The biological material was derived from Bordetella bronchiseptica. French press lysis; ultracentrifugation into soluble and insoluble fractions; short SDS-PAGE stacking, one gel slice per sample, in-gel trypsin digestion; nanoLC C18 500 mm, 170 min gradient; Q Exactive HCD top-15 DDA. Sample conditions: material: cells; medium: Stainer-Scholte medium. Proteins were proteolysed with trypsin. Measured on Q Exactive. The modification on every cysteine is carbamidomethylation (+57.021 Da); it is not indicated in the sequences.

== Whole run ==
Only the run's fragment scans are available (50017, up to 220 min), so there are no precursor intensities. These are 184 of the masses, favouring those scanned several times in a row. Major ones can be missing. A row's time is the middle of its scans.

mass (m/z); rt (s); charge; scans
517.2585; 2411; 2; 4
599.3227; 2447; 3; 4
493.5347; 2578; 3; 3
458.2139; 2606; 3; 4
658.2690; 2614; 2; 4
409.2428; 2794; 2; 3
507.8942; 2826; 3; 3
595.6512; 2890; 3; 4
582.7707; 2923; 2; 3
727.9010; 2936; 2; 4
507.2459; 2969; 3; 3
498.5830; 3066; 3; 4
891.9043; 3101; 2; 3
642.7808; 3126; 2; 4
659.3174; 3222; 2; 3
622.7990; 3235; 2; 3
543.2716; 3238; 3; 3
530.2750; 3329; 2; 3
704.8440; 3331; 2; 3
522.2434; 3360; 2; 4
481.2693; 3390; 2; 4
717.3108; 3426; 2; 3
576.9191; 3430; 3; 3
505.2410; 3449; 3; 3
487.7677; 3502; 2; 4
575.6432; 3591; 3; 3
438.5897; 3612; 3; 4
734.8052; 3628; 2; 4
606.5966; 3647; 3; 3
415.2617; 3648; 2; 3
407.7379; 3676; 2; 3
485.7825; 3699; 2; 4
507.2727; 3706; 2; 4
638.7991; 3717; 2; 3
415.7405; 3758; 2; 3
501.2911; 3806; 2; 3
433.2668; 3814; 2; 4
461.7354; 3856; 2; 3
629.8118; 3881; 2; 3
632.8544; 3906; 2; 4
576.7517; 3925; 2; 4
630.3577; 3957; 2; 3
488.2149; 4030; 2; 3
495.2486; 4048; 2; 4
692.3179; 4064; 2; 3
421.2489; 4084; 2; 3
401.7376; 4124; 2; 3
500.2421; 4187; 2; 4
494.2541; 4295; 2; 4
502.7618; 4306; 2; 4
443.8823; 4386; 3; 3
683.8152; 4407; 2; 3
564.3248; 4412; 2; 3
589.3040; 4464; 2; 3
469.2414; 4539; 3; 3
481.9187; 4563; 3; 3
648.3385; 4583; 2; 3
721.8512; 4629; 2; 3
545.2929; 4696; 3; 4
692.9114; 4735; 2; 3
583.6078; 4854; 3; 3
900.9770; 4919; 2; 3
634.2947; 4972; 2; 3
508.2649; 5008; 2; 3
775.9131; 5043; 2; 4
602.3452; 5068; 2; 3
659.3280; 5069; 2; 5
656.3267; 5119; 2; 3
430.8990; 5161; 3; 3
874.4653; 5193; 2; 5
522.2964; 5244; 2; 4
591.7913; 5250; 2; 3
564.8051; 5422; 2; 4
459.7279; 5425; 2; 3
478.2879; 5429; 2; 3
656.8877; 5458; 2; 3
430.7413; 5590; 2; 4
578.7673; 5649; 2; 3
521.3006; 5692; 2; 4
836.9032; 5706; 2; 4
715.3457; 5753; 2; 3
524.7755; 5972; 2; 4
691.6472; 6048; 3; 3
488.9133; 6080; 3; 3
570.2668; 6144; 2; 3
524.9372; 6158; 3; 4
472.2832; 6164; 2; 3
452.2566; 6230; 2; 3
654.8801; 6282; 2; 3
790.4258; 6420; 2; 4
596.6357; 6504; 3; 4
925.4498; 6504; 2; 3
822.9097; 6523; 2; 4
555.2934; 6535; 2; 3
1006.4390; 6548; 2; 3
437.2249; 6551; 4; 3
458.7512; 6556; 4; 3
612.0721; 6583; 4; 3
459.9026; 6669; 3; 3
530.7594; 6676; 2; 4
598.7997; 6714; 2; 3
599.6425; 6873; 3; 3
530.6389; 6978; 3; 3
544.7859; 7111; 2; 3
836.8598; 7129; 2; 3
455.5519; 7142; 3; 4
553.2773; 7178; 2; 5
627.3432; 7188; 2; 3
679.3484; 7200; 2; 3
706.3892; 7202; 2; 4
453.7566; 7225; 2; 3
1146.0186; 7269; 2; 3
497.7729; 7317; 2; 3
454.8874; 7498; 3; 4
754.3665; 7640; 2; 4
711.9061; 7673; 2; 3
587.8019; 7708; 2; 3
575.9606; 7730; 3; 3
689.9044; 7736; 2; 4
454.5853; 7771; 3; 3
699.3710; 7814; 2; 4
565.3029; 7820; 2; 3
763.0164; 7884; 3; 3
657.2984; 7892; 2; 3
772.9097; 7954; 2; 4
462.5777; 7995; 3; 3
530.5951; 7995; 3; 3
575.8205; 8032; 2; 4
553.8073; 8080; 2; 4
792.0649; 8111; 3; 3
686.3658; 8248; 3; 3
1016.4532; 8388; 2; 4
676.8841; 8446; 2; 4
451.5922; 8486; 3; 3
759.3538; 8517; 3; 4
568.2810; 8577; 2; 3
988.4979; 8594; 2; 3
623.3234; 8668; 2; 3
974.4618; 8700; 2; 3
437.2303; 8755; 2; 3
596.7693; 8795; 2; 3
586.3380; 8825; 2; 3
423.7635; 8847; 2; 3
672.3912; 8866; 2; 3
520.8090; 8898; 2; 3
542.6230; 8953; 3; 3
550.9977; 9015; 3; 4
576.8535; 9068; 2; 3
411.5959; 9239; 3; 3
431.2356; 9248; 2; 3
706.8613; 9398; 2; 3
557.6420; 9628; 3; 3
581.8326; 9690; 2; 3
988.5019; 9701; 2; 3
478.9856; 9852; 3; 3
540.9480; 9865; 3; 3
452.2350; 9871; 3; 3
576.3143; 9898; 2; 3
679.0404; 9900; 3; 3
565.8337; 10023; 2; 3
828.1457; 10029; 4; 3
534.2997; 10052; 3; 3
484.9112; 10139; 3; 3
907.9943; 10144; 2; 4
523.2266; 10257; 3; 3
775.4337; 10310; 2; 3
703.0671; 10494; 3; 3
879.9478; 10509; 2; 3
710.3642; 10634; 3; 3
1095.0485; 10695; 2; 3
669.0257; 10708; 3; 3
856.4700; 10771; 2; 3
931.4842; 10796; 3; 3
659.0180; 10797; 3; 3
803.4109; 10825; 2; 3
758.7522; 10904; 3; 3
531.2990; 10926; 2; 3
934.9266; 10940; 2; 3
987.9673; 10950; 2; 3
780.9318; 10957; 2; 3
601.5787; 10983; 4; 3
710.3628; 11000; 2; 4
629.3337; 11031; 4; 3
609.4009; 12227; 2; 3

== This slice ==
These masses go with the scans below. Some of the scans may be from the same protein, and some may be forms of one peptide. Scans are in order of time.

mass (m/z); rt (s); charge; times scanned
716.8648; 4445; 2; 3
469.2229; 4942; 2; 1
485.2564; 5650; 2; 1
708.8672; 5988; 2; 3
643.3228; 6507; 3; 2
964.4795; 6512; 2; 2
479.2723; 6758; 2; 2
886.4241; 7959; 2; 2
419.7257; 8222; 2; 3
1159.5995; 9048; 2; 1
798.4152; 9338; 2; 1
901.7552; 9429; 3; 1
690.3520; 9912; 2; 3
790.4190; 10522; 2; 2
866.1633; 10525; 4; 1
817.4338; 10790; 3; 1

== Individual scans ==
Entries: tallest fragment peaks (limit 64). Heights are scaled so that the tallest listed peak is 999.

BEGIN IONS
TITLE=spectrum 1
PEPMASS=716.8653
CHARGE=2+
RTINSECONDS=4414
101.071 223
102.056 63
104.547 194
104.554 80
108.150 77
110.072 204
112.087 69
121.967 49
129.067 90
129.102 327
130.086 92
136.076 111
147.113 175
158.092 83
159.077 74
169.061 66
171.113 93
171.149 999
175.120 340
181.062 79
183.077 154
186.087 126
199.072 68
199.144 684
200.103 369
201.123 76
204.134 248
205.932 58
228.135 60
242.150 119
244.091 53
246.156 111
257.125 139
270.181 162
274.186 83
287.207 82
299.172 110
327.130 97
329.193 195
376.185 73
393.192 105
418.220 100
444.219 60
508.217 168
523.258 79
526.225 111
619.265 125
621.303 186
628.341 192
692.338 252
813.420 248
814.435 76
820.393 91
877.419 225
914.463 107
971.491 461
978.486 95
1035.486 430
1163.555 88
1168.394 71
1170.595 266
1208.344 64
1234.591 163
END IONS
Shortlist:
- VVAQGTGQALDM[+15.9949]AR | firm, 99%
Peak assignments: 101.071 = Q immonium, 112.087 = R-NH3 immonium, 158.092 = y1-NH3, 159.077 = int GT, 171.113 = int VA, 171.149 = a2, 175.120 = y1, 186.087 = int QG, 199.144 = b2, 200.103 = int AQ, 246.156 = y2, 257.125 = int AQG, 270.181 = b3, 299.172 = int VAQ, 329.193 = y3-CH4SO, 393.192 = y3, 444.219 = y4-CH4SO, 508.217 = y4, 621.303 = y5, 628.341 = y6-CH4SO, 692.338 = y6, 813.420 = y8-CH4SO, 820.393 = y7, 877.419 = y8, 914.463 = y9-CH4SO, 971.491 = y10-CH4SO, 1035.486 = y10, 1163.555 = y11, 1234.591 = y12

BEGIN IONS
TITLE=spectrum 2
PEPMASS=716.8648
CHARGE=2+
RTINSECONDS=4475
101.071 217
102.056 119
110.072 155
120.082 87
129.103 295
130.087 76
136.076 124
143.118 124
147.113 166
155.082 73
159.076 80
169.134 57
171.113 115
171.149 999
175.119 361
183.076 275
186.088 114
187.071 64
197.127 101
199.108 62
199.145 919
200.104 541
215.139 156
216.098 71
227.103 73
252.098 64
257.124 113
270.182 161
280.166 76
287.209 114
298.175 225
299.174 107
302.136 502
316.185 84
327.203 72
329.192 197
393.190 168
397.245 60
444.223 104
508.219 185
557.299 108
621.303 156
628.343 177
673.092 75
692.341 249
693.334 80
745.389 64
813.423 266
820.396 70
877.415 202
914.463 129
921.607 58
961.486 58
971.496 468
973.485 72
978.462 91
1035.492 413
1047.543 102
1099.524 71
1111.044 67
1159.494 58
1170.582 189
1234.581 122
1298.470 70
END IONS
Same precursor as scan 1. Recurring here: scan 1's y3, y4, y5, y6, y7, y8, y10 and y12.
Shortlist:
- VVAQGTGQALDM[+15.9949]AR | firm, 99%
Peak assignments: 101.071 = Q immonium, 171.149 = a2, 175.119 = y1, 199.145 = b2, 216.098 = int GTG, 257.124 = int AQG, 270.182 = b3, 299.174 = int VAQ, 329.192 = y3-CH4SO, 393.190 = y3, 444.223 = y4-CH4SO, 508.219 = y4, 621.303 = y5, 628.343 = y6-CH4SO, 692.341 = y6, 813.423 = y8-CH4SO, 820.396 = y7, 877.415 = y8, 914.463 = y9-CH4SO, 971.496 = y10-CH4SO, 978.462 = y9, 1035.492 = y10, 1170.582 = y12-CH4SO, 1234.581 = y12

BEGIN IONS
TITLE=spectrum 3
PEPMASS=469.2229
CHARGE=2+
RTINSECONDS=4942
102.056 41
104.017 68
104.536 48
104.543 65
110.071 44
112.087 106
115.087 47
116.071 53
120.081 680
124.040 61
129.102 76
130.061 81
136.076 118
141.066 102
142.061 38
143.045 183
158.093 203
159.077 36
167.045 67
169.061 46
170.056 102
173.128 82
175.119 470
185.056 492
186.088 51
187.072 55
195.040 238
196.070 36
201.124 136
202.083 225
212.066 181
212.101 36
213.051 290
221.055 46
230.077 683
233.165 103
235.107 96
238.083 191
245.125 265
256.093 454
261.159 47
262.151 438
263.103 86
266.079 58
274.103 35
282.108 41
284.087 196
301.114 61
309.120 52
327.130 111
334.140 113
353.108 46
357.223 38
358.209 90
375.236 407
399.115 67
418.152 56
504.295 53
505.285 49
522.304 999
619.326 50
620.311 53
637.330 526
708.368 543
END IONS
Shortlist:
- DNADFISR | firm, 99%
Peak assignments: 112.087 = R-NH3 immonium, 120.081 = F immonium, 158.093 = y1-NH3, 159.077 = int AD-CO, 173.128 = int IS-CO, 175.119 = y1, 186.088 = int NA, 187.072 = int AD, 201.124 = int IS, 202.083 = a2, 212.066 = b2-H2O, 213.051 = b2-NH3, 230.077 = b2, 233.165 = int FI-CO, 235.107 = int DF-CO, 245.125 = y2-NH3, 261.159 = int FI, 262.151 = y2, 263.103 = int DF, 284.087 = b3-NH3, 301.114 = b3, 334.140 = int ADF, 357.223 = y3-H2O, 358.209 = y3-NH3, 375.236 = y3, 399.115 = b4-NH3, 504.295 = y4-H2O, 522.304 = y4, 619.326 = y5-H2O, 637.330 = y5, 708.368 = y6

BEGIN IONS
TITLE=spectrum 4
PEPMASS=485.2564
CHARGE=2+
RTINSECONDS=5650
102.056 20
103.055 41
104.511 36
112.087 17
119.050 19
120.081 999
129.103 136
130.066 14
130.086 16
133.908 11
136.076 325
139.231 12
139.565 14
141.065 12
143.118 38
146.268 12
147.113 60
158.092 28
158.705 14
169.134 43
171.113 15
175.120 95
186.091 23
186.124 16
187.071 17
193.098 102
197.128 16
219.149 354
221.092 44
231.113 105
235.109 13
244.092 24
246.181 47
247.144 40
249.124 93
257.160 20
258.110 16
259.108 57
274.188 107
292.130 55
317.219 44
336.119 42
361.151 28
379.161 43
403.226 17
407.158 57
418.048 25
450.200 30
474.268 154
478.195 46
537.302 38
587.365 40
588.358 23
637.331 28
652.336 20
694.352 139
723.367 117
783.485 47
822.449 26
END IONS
Shortlist:
- FVADGYAVK | firm, 99%
Peak assignments: 120.081 = F immonium, 129.103 = y1-H2O, 130.086 = y1-NH3, 136.076 = Y immonium, 143.118 = int VA-CO, 147.113 = y1, 171.113 = int VA, 187.071 = int AD, 193.098 = int GY-CO, 219.149 = a2, 221.092 = int GY, 235.109 = int YA, 244.092 = int ADG, 246.181 = y2, 247.144 = b2, 292.130 = int GYA, 317.219 = y3, 336.119 = int DGY, 407.158 = int ADGY, 537.302 = y5, 652.336 = y6, 723.367 = y7
Likely interfering peptide: EFGYAEVR (2+), giving 175.120 = y1, 274.188 = y2, 403.226 = y3, 474.268 = y4, 637.331 = y5, 694.352 = y6

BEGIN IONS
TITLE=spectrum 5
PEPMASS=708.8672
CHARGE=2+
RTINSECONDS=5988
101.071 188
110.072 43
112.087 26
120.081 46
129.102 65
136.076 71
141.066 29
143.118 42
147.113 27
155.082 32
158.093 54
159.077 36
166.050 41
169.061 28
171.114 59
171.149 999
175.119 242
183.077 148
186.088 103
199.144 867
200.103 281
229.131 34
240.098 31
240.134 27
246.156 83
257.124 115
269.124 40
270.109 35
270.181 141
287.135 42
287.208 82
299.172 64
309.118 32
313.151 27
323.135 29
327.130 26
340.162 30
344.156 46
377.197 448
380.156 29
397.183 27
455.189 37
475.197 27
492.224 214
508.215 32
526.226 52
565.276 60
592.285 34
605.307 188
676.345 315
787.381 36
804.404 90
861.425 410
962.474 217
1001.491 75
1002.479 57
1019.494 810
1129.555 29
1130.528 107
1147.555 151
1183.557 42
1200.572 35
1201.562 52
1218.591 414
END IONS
Relative to scan 2, the neutral mass is about 16.00 Da lighter. Shared peaks include that scan's b2, b3 and y1. Moved by the same mass: scan 2's y3 to 377.197, y4 to 492.224, y5 to 605.307, y6 to 676.345, y7 to 804.404.
Shortlist:
- VVAQGTGQALDMAR | firm, 99%
Peak assignments: 101.071 = Q immonium, 112.087 = R-NH3 immonium, 141.066 = int GT-H2O, 143.118 = int VA-CO, 158.093 = y1-NH3, 159.077 = int GT, 171.114 = int VA, 171.149 = a2, 175.119 = y1, 186.088 = int QG, 199.144 = b2, 200.103 = int AQ, 229.131 = y2-NH3, 246.156 = y2, 257.124 = int AQG, 269.124 = int QGT-H2O, 270.181 = b3, 287.135 = int QGT, 299.172 = int VAQ, 344.156 = int QGTG, 377.197 = y3, 475.197 = y4-NH3, 492.224 = y4, 565.276 = y11-H2O 2+, 605.307 = y5, 676.345 = y6, 787.381 = y7-NH3, 804.404 = y7, 861.425 = y8, 962.474 = y9, 1001.491 = y10-H2O, 1019.494 = y10, 1130.528 = y11-NH3, 1147.555 = y11, 1200.572 = y12-H2O, 1201.562 = y12-NH3, 1218.591 = y12

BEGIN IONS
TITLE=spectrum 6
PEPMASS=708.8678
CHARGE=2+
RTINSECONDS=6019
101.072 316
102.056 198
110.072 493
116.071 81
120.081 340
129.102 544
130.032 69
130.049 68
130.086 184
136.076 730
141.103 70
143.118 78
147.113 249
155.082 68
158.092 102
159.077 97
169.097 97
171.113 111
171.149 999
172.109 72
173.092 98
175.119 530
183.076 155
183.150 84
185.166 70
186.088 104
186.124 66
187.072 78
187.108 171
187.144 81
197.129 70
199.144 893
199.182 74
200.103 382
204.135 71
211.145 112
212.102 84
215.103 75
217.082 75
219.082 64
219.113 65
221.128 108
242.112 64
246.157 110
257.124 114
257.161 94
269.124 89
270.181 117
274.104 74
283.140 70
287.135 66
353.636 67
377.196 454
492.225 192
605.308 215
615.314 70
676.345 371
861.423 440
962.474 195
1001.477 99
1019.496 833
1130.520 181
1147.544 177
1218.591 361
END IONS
Same precursor as scan 5. Shared peaks include scan 5's y4, y5, y6, y8, y9, y10, y11 and y12.
Shortlist:
- VVAQGTGQALDMAR | firm, 99%
Peak assignments: 101.072 = Q immonium, 143.118 = int VA-CO, 158.092 = y1-NH3, 159.077 = int GT, 171.113 = int VA, 171.149 = a2, 172.109 = int AQ-CO, 175.119 = y1, 186.088 = int QG, 199.144 = b2, 200.103 = int AQ, 246.157 = y2, 257.124 = int AQG, 269.124 = int QGT-H2O, 270.181 = b3, 287.135 = int QGT, 377.196 = y3, 492.225 = y4, 605.308 = y5, 676.345 = y6, 861.423 = y8, 962.474 = y9, 1001.477 = y10-H2O, 1019.496 = y10, 1130.520 = y11-NH3, 1147.544 = y11, 1218.591 = y12

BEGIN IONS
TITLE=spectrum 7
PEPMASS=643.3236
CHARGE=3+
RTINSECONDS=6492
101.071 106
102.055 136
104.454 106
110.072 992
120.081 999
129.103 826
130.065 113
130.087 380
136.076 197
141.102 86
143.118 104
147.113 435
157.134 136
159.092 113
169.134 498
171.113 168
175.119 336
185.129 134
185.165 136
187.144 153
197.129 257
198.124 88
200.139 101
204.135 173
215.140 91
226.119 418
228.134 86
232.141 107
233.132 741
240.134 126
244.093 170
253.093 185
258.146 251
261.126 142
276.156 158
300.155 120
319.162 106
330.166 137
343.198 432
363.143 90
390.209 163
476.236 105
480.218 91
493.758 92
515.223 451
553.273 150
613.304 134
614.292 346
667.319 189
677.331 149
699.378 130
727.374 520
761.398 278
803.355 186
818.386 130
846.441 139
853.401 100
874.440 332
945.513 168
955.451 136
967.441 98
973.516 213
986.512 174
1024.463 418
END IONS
Shortlist:
- RGDADVLFVHDQVAEEK | firm, 99%
Peak assignments: 101.071 = Q immonium, 102.055 = E immonium, 110.072 = H immonium, 120.081 = F immonium, 129.103 = y1-H2O, 130.087 = y1-NH3, 147.113 = y1, 244.093 = int GDA, 258.146 = y2-H2O, 276.156 = y2, 300.155 = int VAE, 476.236 = y4, 480.218 = int VHDQ, 515.223 = b5, 613.304 = b11 2+, 614.292 = b6, 677.331 = b12 2+, 699.378 = a7, 727.374 = b7, 818.386 = y7, 874.440 = b8, 945.513 = a9, 955.451 = y8, 973.516 = b9
Likely interfering peptide: M[+15.9949]IGNWNYGTGR (2+), giving 175.119 = y1, 232.141 = y2, 261.126 = b2, 390.209 = y4, 553.273 = y5, 667.319 = y6, 853.401 = y7, 967.441 = y8, 1024.463 = y9

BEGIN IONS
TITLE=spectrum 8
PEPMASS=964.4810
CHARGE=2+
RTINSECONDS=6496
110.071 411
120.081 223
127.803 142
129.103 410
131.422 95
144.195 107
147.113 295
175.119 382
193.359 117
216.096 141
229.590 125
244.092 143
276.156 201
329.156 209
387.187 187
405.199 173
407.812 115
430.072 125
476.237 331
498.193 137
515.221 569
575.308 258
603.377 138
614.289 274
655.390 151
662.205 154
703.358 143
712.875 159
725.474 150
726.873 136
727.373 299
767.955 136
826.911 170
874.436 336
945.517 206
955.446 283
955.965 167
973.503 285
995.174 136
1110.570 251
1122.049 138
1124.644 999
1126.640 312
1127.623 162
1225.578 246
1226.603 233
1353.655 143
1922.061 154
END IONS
The same neutral mass as scan 7, in a different charge state and at about the same time. Recurring here: scan 7's b6, b7, b8, b9, y1, y2, y4 and y8.
Shortlist:
- RGDADVLFVHDQVAEEK | firm, 99%
Peak assignments: 110.071 = H immonium, 120.081 = F immonium, 129.103 = y1-H2O, 147.113 = y1, 216.096 = int DQ-CO, 244.092 = int DQ, 276.156 = y2, 329.156 = b3, 387.187 = y3-H2O, 405.199 = y3, 476.237 = y4, 498.193 = b5-NH3, 515.221 = b5, 575.308 = y5, 614.289 = b6, 703.358 = y6, 726.873 = b13 2+, 727.373 = b7, 826.911 = b15 2+, 874.436 = b8, 945.517 = a9, 955.446 = y8, 955.965 = p-NH3 2+, 973.503 = b9, 1110.570 = b10, 1225.578 = b11, 1353.655 = b12

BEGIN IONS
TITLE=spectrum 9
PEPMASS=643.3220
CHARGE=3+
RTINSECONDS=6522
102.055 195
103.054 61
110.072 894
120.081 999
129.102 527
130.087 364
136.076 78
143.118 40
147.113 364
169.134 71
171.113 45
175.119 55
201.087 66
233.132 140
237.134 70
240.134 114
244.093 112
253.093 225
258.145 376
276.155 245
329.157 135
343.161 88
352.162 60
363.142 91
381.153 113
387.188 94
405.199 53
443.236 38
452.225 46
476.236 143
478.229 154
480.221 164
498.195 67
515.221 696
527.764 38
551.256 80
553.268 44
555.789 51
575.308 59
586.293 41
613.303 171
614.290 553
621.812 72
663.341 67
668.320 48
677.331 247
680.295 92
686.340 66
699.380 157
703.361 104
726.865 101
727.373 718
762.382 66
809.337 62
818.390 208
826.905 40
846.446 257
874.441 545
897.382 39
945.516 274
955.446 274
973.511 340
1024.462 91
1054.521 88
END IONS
Same neutral mass as scan 8, in a different charge state and at about the same time. Recurring here: that scan's b15 2+, y1, y2, y3, y4, y5, y6 and y8.
Shortlist:
- RGDADVLFVHDQVAEEK | firm, 99%
Peak assignments: 102.055 = E immonium, 110.072 = H immonium, 120.081 = F immonium, 129.102 = y1-H2O, 130.087 = y1-NH3, 143.118 = int VA-CO, 147.113 = y1, 171.113 = int VA, 201.087 = int AE, 237.134 = int VH, 244.093 = int DQ, 253.093 = int HD, 258.145 = y2-H2O, 276.155 = y2, 329.157 = b3, 343.161 = int DQV, 352.162 = int VHD, 381.153 = int HDQ, 387.188 = y3-H2O, 405.199 = y3, 476.236 = y4, 478.229 = y8 2+, 480.221 = int VHDQ, 498.195 = b5-NH3, 515.221 = b5, 527.764 = y9 2+, 555.789 = b10 2+, 575.308 = y5, 586.293 = a6, 613.303 = b11 2+, 614.290 = b6, 668.320 = b12-H2O 2+, 677.331 = b12 2+, 686.340 = y6-NH3, 699.380 = a7, 703.361 = y6, 726.865 = b13 2+, 727.373 = b7, 762.382 = b14 2+, 818.390 = y7, 826.905 = b15 2+, 846.446 = a8, 874.441 = b8, 945.516 = a9, 955.446 = y8, 973.511 = b9, 1054.521 = y9

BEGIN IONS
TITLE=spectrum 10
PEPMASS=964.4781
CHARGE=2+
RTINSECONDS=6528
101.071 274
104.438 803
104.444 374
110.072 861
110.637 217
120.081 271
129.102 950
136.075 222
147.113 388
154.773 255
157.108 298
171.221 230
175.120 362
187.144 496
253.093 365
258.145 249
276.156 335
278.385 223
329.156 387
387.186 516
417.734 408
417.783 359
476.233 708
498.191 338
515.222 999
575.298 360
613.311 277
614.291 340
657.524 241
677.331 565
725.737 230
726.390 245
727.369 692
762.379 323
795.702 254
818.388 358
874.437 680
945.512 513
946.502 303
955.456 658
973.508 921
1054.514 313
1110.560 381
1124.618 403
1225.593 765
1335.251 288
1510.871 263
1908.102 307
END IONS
Same neutral mass as scan 9, at another charge and at about the same time. Shared peaks include that scan's b14 2+, y1, y2, y4, y5, y7, y8 and y9.
Shortlist:
- RGDADVLFVHDQVAEEK | firm, 99%
Peak assignments: 101.071 = Q immonium, 110.072 = H immonium, 120.081 = F immonium, 129.102 = y1-H2O, 147.113 = y1, 253.093 = int HD, 258.145 = y2-H2O, 276.156 = y2, 329.156 = b3, 387.186 = y3-H2O, 476.233 = y4, 498.191 = b5-NH3, 515.222 = b5, 575.298 = y5, 613.311 = b11 2+, 614.291 = b6, 677.331 = b12 2+, 727.369 = b7, 762.379 = b14 2+, 818.388 = y7, 874.437 = b8, 945.512 = a9, 955.456 = y8, 973.508 = b9, 1054.514 = y9, 1110.560 = b10, 1225.593 = b11

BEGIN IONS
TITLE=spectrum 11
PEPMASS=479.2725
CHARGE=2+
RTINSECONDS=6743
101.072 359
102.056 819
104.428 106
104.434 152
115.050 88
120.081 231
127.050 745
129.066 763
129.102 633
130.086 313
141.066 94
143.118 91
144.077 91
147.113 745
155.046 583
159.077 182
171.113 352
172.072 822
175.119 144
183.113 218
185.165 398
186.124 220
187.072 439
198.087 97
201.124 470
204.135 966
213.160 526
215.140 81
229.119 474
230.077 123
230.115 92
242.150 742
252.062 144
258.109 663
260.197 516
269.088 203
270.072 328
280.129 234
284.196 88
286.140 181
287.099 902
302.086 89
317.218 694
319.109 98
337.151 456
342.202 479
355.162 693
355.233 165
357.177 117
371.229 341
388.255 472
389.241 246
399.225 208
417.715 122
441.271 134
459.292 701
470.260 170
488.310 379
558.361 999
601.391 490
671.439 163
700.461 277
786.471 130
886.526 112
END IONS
Shortlist:
- GNDIVAALGK | firm, 99%
Peak assignments: 129.102 = y1-H2O, 130.086 = y1-NH3, 144.077 = a2, 147.113 = y1, 155.046 = b2-NH3, 172.072 = b2, 186.124 = y2-H2O, 204.135 = y2, 242.150 = int VAA, 269.088 = b3-H2O, 270.072 = b3-NH3, 284.196 = int IVA, 287.099 = b3, 317.218 = y3, 355.233 = int IVAA, 371.229 = y4-NH3, 388.255 = y4, 399.225 = int DIVA, 459.292 = y5, 558.361 = y6, 671.439 = y7, 786.471 = y8
Likely interfering peptide: AGEVLVEIK (2+), giving 129.066 = b2, 258.109 = b3, 260.197 = y2, 357.177 = b4, 389.241 = y3, 470.260 = b5, 488.310 = y4, 601.391 = y5, 700.461 = y6, 886.526 = y8

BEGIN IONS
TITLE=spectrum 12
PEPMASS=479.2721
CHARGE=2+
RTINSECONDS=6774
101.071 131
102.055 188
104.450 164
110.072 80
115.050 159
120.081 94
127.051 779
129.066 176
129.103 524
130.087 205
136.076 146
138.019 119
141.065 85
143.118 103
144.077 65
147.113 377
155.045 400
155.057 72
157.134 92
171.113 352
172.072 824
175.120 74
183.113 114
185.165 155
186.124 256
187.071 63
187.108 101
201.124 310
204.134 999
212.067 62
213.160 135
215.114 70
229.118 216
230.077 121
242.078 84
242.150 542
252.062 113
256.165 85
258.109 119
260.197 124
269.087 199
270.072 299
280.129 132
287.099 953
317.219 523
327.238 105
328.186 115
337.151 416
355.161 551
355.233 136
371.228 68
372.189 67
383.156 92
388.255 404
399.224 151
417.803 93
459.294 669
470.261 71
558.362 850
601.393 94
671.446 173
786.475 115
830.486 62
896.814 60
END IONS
The same precursor as scan 11. The peaks in common include scan 11's y1, y2, y3, y4, y5, y6, y7 and y8.
Shortlist:
- GNDIVAALGK | firm, 99%
Peak assignments: 129.103 = y1-H2O, 130.087 = y1-NH3, 143.118 = int VA-CO, 144.077 = a2, 147.113 = y1, 155.045 = b2-NH3, 171.113 = int VA, 172.072 = b2, 185.165 = int IV-CO, 186.124 = y2-H2O, 187.108 = y2-NH3, 201.124 = int DI-CO, 204.134 = y2, 213.160 = int IV, 229.118 = int DI, 230.077 = int ND, 242.150 = int VAA, 256.165 = int AAL, 269.087 = b3-H2O, 270.072 = b3-NH3, 287.099 = b3, 317.219 = y3, 328.186 = int DIV, 355.233 = int IVAA, 371.228 = y4-NH3, 383.156 = b4-NH3, 388.255 = y4, 399.224 = int DIVA, 459.294 = y5, 558.362 = y6, 671.446 = y7, 786.475 = y8

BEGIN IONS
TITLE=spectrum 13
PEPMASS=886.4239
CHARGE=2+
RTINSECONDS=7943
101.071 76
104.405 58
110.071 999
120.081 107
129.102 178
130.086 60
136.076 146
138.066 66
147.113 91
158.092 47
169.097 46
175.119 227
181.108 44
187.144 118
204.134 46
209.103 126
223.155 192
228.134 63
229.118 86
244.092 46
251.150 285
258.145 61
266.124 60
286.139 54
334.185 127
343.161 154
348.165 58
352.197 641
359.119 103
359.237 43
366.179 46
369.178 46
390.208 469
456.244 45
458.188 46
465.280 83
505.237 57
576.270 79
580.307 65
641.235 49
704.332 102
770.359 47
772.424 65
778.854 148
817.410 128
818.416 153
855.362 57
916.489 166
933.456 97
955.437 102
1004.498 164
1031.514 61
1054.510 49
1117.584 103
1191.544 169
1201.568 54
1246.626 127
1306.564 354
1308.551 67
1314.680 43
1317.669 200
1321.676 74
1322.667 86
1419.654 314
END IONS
Relative to scan 10, this peptide measures about 156.11 Da lighter. Shared peaks include scan 10's y1, y8 and y9. Shifted by that mass: scan 10's b5 to 359.119 (b4 here), b6 to 458.188 (b5 here), b9 to 817.410 (b8 here).
Shortlist:
- GDADVLFVHDQVAEEK | good, 90%
Peak assignments: 101.071 = Q immonium, 110.071 = H immonium, 120.081 = F immonium, 129.102 = y1-H2O, 130.086 = y1-NH3, 147.113 = y1, 244.092 = b3, 258.145 = y2-H2O, 286.139 = int ADV, 343.161 = int DQV, 359.119 = b4, 458.188 = b5, 817.410 = b8, 955.437 = y8, 1054.510 = y9, 1201.568 = y10, 1314.680 = y11
Likely interfering peptide: TLHLDCDVLQADGGTR (2+), giving 175.119 = y1, 352.197 = b3, 390.208 = y4, 465.280 = b4, 505.237 = y5, 576.270 = y6, 580.307 = b5, 704.332 = y7, 855.362 = b7, 916.489 = y9, 1031.514 = y10, 1191.544 = y11, 1306.564 = y12, 1419.654 = y13

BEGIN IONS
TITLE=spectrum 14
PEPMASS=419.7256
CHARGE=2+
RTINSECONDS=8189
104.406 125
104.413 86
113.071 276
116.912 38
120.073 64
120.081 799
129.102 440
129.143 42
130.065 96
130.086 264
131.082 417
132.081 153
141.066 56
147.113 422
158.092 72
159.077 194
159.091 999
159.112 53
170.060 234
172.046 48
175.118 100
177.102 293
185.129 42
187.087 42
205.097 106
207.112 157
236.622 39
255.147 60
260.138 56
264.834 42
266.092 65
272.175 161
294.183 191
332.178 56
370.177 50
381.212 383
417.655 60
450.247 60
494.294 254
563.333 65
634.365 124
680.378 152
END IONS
Shortlist:
- GTWLSFK | firm, 99%
Peak assignments: 120.081 = F immonium, 129.102 = y1-H2O, 130.086 = y1-NH3, 131.082 = a2, 141.066 = b2-H2O, 147.113 = y1, 159.077 = b2, 159.091 = W immonium, 294.183 = y2, 332.178 = y5-NH3 2+, 381.212 = y3, 494.294 = y4, 680.378 = y5

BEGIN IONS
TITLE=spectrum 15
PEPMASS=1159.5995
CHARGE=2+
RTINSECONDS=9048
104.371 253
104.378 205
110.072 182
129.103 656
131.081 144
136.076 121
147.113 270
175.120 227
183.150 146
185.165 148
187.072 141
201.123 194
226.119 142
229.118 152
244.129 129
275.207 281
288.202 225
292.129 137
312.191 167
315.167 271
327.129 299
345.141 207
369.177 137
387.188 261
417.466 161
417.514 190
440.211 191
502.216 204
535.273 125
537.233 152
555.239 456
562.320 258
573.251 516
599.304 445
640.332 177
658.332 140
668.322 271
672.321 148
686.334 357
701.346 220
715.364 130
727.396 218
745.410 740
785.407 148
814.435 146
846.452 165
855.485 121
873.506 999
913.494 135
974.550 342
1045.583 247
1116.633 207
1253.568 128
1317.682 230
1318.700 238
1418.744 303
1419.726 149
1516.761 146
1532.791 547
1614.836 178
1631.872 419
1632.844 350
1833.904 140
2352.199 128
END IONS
Shortlist: none found
Some peaks fit a peptide that may have been co-isolated: KADGTLDIVNTSNAATPLTTADK (2+), giving 147.113 = y1, 315.167 = b3, 535.273 = y5, 701.346 = b7, 745.410 = y7, 814.435 = b8, 846.452 = y8, 913.494 = b9

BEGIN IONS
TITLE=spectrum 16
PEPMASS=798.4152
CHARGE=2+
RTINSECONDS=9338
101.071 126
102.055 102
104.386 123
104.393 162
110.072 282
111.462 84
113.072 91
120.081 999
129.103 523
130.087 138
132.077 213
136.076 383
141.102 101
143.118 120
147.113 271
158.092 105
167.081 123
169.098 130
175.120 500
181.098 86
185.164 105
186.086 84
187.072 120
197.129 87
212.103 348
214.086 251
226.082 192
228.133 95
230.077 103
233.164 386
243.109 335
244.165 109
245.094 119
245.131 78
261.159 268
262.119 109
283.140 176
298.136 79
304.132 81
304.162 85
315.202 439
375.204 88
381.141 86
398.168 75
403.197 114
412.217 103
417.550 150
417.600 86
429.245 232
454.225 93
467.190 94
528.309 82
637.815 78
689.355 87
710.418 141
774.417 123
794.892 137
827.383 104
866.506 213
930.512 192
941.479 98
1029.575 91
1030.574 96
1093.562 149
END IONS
Shortlist:
- LFNQYGVM[+15.9949]VVNPAK | firm, 99%
Peak assignments: 101.071 = Q immonium, 120.081 = F immonium, 129.103 = y1-H2O, 130.087 = y1-NH3, 136.076 = Y immonium, 147.113 = y1, 233.164 = a2, 261.159 = b2, 283.140 = int NPA, 304.132 = int GVM[+15.9949], 315.202 = y3, 375.204 = b3, 412.217 = y4-NH3, 429.245 = y4, 528.309 = y5, 710.418 = y7-CH4SO, 774.417 = y7, 866.506 = y9-CH4SO, 930.512 = y9, 1029.575 = y10-CH4SO, 1030.574 = y10-CH4SO iso1, 1093.562 = y10

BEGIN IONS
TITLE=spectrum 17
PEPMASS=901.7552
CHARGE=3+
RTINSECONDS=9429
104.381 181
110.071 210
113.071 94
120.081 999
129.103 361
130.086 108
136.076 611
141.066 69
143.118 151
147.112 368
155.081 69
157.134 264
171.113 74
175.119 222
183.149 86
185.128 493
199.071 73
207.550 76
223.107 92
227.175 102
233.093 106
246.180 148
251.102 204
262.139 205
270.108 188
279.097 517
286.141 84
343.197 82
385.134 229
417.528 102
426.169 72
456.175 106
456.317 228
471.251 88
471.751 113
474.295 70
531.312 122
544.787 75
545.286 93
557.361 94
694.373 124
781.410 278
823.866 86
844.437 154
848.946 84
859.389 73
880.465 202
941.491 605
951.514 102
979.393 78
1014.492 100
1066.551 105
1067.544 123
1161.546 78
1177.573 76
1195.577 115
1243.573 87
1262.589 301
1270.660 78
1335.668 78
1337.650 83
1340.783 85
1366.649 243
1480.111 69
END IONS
Shortlist: unknown

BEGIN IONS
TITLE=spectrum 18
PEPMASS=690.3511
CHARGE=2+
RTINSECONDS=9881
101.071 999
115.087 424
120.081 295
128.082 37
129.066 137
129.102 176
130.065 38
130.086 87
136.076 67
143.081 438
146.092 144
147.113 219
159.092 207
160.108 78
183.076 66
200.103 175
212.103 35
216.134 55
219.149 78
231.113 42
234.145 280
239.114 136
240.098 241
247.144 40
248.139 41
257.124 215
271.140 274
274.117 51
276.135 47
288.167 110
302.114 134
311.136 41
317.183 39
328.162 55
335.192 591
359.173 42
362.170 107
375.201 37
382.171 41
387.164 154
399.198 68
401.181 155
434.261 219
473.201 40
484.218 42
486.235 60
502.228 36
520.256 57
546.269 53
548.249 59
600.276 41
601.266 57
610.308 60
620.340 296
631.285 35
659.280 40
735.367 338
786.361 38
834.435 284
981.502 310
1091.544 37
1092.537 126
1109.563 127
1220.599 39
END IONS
Shortlist:
- AAQQFVDWVTSK | firm, 99%
Peak assignments: 101.071 = Q immonium, 115.087 = a2, 120.081 = F immonium, 129.102 = y1-H2O, 130.086 = y1-NH3, 143.081 = b2, 147.113 = y1, 159.092 = W immonium, 200.103 = int AQ, 216.134 = y2-H2O, 219.149 = int FV-CO, 234.145 = y2, 247.144 = int FV, 248.139 = int QF-CO, 257.124 = int QQ, 271.140 = b3, 274.117 = int DW-CO, 276.135 = int QF, 302.114 = int DW, 317.183 = y3-H2O, 328.162 = int AQQ, 335.192 = y3, 362.170 = int FVD, 375.201 = int QFV, 382.171 = b4-NH3, 399.198 = b4, 401.181 = int VDW, 434.261 = y4, 502.228 = int DWVT, 546.269 = b5, 548.249 = int FVDW, 610.308 = y10-H2O 2+, 620.340 = y5, 735.367 = y6, 834.435 = y7, 981.502 = y8, 1091.544 = y9-H2O, 1092.537 = y9-NH3, 1109.563 = y9, 1220.599 = y10-NH3

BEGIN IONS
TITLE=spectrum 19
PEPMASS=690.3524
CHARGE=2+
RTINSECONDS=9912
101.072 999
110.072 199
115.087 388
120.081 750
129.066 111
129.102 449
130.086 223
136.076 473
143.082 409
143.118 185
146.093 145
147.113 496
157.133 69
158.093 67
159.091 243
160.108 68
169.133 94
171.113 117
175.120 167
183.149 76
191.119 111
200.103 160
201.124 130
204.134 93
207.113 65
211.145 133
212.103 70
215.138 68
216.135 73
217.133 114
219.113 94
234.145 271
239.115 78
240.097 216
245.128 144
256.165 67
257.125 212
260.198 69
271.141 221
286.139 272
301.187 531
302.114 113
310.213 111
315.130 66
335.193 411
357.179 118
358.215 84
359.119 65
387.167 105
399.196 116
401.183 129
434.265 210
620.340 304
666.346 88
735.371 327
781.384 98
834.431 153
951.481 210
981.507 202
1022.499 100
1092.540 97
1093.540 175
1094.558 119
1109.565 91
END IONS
The same precursor as scan 18. The peaks in common include that scan's y2, y3, y4, y5, y6, y7, y8 and y9.
Shortlist:
- AAQQFVDWVTSK | firm, 99%
Peak assignments: 101.072 = Q immonium, 115.087 = a2, 120.081 = F immonium, 129.102 = y1-H2O, 130.086 = y1-NH3, 143.082 = b2, 147.113 = y1, 159.091 = W immonium, 200.103 = int AQ, 201.124 = int VT, 216.135 = y2-H2O, 234.145 = y2, 257.125 = int QQ, 271.141 = b3, 302.114 = int DW, 335.193 = y3, 399.196 = b4, 401.183 = int VDW, 434.265 = y4, 620.340 = y5, 735.371 = y6, 834.431 = y7, 981.507 = y8, 1092.540 = y9-NH3, 1109.565 = y9

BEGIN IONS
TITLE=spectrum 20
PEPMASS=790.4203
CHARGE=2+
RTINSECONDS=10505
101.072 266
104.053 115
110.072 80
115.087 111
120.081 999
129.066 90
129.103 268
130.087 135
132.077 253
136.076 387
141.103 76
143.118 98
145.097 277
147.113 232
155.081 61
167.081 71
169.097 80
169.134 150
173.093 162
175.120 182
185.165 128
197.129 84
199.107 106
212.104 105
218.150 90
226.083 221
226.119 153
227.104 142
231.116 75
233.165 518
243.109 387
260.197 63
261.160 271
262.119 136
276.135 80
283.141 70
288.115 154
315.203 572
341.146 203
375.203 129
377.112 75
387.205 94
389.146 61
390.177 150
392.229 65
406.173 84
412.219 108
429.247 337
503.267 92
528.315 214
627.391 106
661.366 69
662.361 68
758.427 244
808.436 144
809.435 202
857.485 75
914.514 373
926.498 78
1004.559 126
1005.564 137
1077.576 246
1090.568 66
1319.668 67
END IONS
Compared with scan 16, the neutral mass is about 15.99 Da lighter. The peaks in common include that scan's b2, b3, y1, y3, y4 and y5. Moved by the same mass: that scan's y7 to 758.427, y9 to 914.514, y10 to 1077.576.
Shortlist:
- LFNQYGVMVVNPAK | firm, 99%
Peak assignments: 101.072 = Q immonium, 104.053 = M immonium, 120.081 = F immonium, 129.103 = y1-H2O, 130.087 = y1-NH3, 136.076 = Y immonium, 141.103 = int PA-CO, 147.113 = y1, 169.097 = int PA, 212.104 = int NP, 218.150 = y2, 231.116 = int VM, 233.165 = a2, 243.109 = int NQ, 261.160 = b2, 262.119 = int FN, 283.141 = int NPA, 315.203 = y3, 375.203 = b3, 387.205 = int GVMV, 390.177 = int FNQ, 406.173 = int NQY, 412.219 = y4-NH3, 429.247 = y4, 503.267 = b4, 528.315 = y5, 627.391 = y6, 758.427 = y7, 857.485 = y8, 914.514 = y9, 1077.576 = y10, 1319.668 = y12

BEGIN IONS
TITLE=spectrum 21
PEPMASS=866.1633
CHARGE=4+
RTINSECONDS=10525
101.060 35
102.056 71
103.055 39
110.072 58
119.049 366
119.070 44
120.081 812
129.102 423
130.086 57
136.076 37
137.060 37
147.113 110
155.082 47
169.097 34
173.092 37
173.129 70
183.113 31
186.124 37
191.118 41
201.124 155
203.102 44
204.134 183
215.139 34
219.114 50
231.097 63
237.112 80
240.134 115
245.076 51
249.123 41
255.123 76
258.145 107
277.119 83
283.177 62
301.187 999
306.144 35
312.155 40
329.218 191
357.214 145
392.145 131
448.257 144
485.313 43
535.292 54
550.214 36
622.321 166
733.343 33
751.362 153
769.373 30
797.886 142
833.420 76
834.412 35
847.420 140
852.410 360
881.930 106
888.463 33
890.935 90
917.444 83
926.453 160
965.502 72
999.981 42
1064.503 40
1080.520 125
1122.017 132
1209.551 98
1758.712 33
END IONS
Shortlist: no peptide assigned

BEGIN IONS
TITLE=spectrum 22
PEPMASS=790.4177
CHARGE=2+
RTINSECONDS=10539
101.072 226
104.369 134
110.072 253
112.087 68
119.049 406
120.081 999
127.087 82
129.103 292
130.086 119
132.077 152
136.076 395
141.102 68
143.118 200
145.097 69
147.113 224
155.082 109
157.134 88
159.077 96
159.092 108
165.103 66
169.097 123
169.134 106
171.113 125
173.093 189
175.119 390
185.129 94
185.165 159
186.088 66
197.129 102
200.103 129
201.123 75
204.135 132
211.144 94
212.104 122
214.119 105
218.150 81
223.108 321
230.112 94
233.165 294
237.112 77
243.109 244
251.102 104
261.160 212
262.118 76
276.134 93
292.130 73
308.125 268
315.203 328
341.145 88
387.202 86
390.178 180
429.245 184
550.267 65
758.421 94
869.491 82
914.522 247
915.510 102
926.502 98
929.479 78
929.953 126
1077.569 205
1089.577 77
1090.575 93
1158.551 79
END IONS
The same precursor as scan 20. The peaks in common include that scan's b2, y1, y2, y3, y4, y7, y9 and y10.
Shortlist:
- LFNQYGVMVVNPAK | firm, 99%
Peak assignments: 101.072 = Q immonium, 120.081 = F immonium, 129.103 = y1-H2O, 130.086 = y1-NH3, 136.076 = Y immonium, 147.113 = y1, 201.123 = y2-NH3, 218.150 = y2, 233.165 = a2, 261.160 = b2, 315.203 = y3, 390.178 = int FNQ, 429.245 = y4, 758.421 = y7, 914.522 = y9, 1077.569 = y10

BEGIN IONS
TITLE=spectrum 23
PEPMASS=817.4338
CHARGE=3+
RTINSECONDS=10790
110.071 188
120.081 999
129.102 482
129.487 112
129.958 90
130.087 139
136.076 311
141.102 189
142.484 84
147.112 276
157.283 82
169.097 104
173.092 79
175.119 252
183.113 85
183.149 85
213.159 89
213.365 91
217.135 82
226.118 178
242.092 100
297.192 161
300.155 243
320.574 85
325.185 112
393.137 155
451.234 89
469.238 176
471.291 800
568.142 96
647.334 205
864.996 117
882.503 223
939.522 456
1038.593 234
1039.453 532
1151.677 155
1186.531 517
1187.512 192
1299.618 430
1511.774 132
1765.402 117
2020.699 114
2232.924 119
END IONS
Shortlist:
- RYPVMYNDFILVGPAKDPAGVK | good, 90%
Peak assignments: 120.081 = F immonium, 129.102 = y1-H2O, 130.087 = y1-NH3, 136.076 = Y immonium, 141.102 = int PA-CO, 147.112 = y1, 169.097 = int PA, 213.159 = int LV, 226.118 = int GPA, 297.192 = int PAK, 325.185 = int VGPA, 393.137 = int YND, 471.291 = y5, 647.334 = b5, 882.503 = y9, 939.522 = y10, 1038.593 = y11, 1039.453 = b8, 1151.677 = y12, 1186.531 = b9, 1299.618 = b10, 1511.774 = b12

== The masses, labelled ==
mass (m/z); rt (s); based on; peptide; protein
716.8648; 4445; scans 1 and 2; VVAQGTGQALDM[+15.9949]AR; tupA
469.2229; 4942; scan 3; DNADFISR; tupA
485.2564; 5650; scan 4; FVADGYAVK; tupA
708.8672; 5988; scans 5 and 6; VVAQGTGQALDMAR; tupA
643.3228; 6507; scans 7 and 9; RGDADVLFVHDQVAEEK; tupA
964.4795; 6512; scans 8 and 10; RGDADVLFVHDQVAEEK; tupA
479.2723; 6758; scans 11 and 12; GNDIVAALGK; tupA
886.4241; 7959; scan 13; GDADVLFVHDQVAEEK; tupA
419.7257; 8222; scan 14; GTWLSFK; tupA
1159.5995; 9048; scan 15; unknown; -
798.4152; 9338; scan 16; LFNQYGVM[+15.9949]VVNPAK; tupA
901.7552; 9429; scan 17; unknown; -
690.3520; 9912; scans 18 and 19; AAQQFVDWVTSK; tupA
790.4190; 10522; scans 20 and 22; LFNQYGVMVVNPAK; tupA
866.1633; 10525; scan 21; unknown; -
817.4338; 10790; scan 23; RYPVMYNDFILVGPAKDPAGVK; tupA

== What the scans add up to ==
- Scans 1, 2, 3, 4, 5, 6, 7, 8, 9, 10, 11, 12, 13, 14, 16, 18, 19, 20, 22 and 23: 10 peptides of Tungstate ABC transporter, tungstate-binding protein (tupA, A0ABR4RC06). These scans cover residues 62-133, 137-144, 196-202, 217-230 and 238-249 of its 272 residues.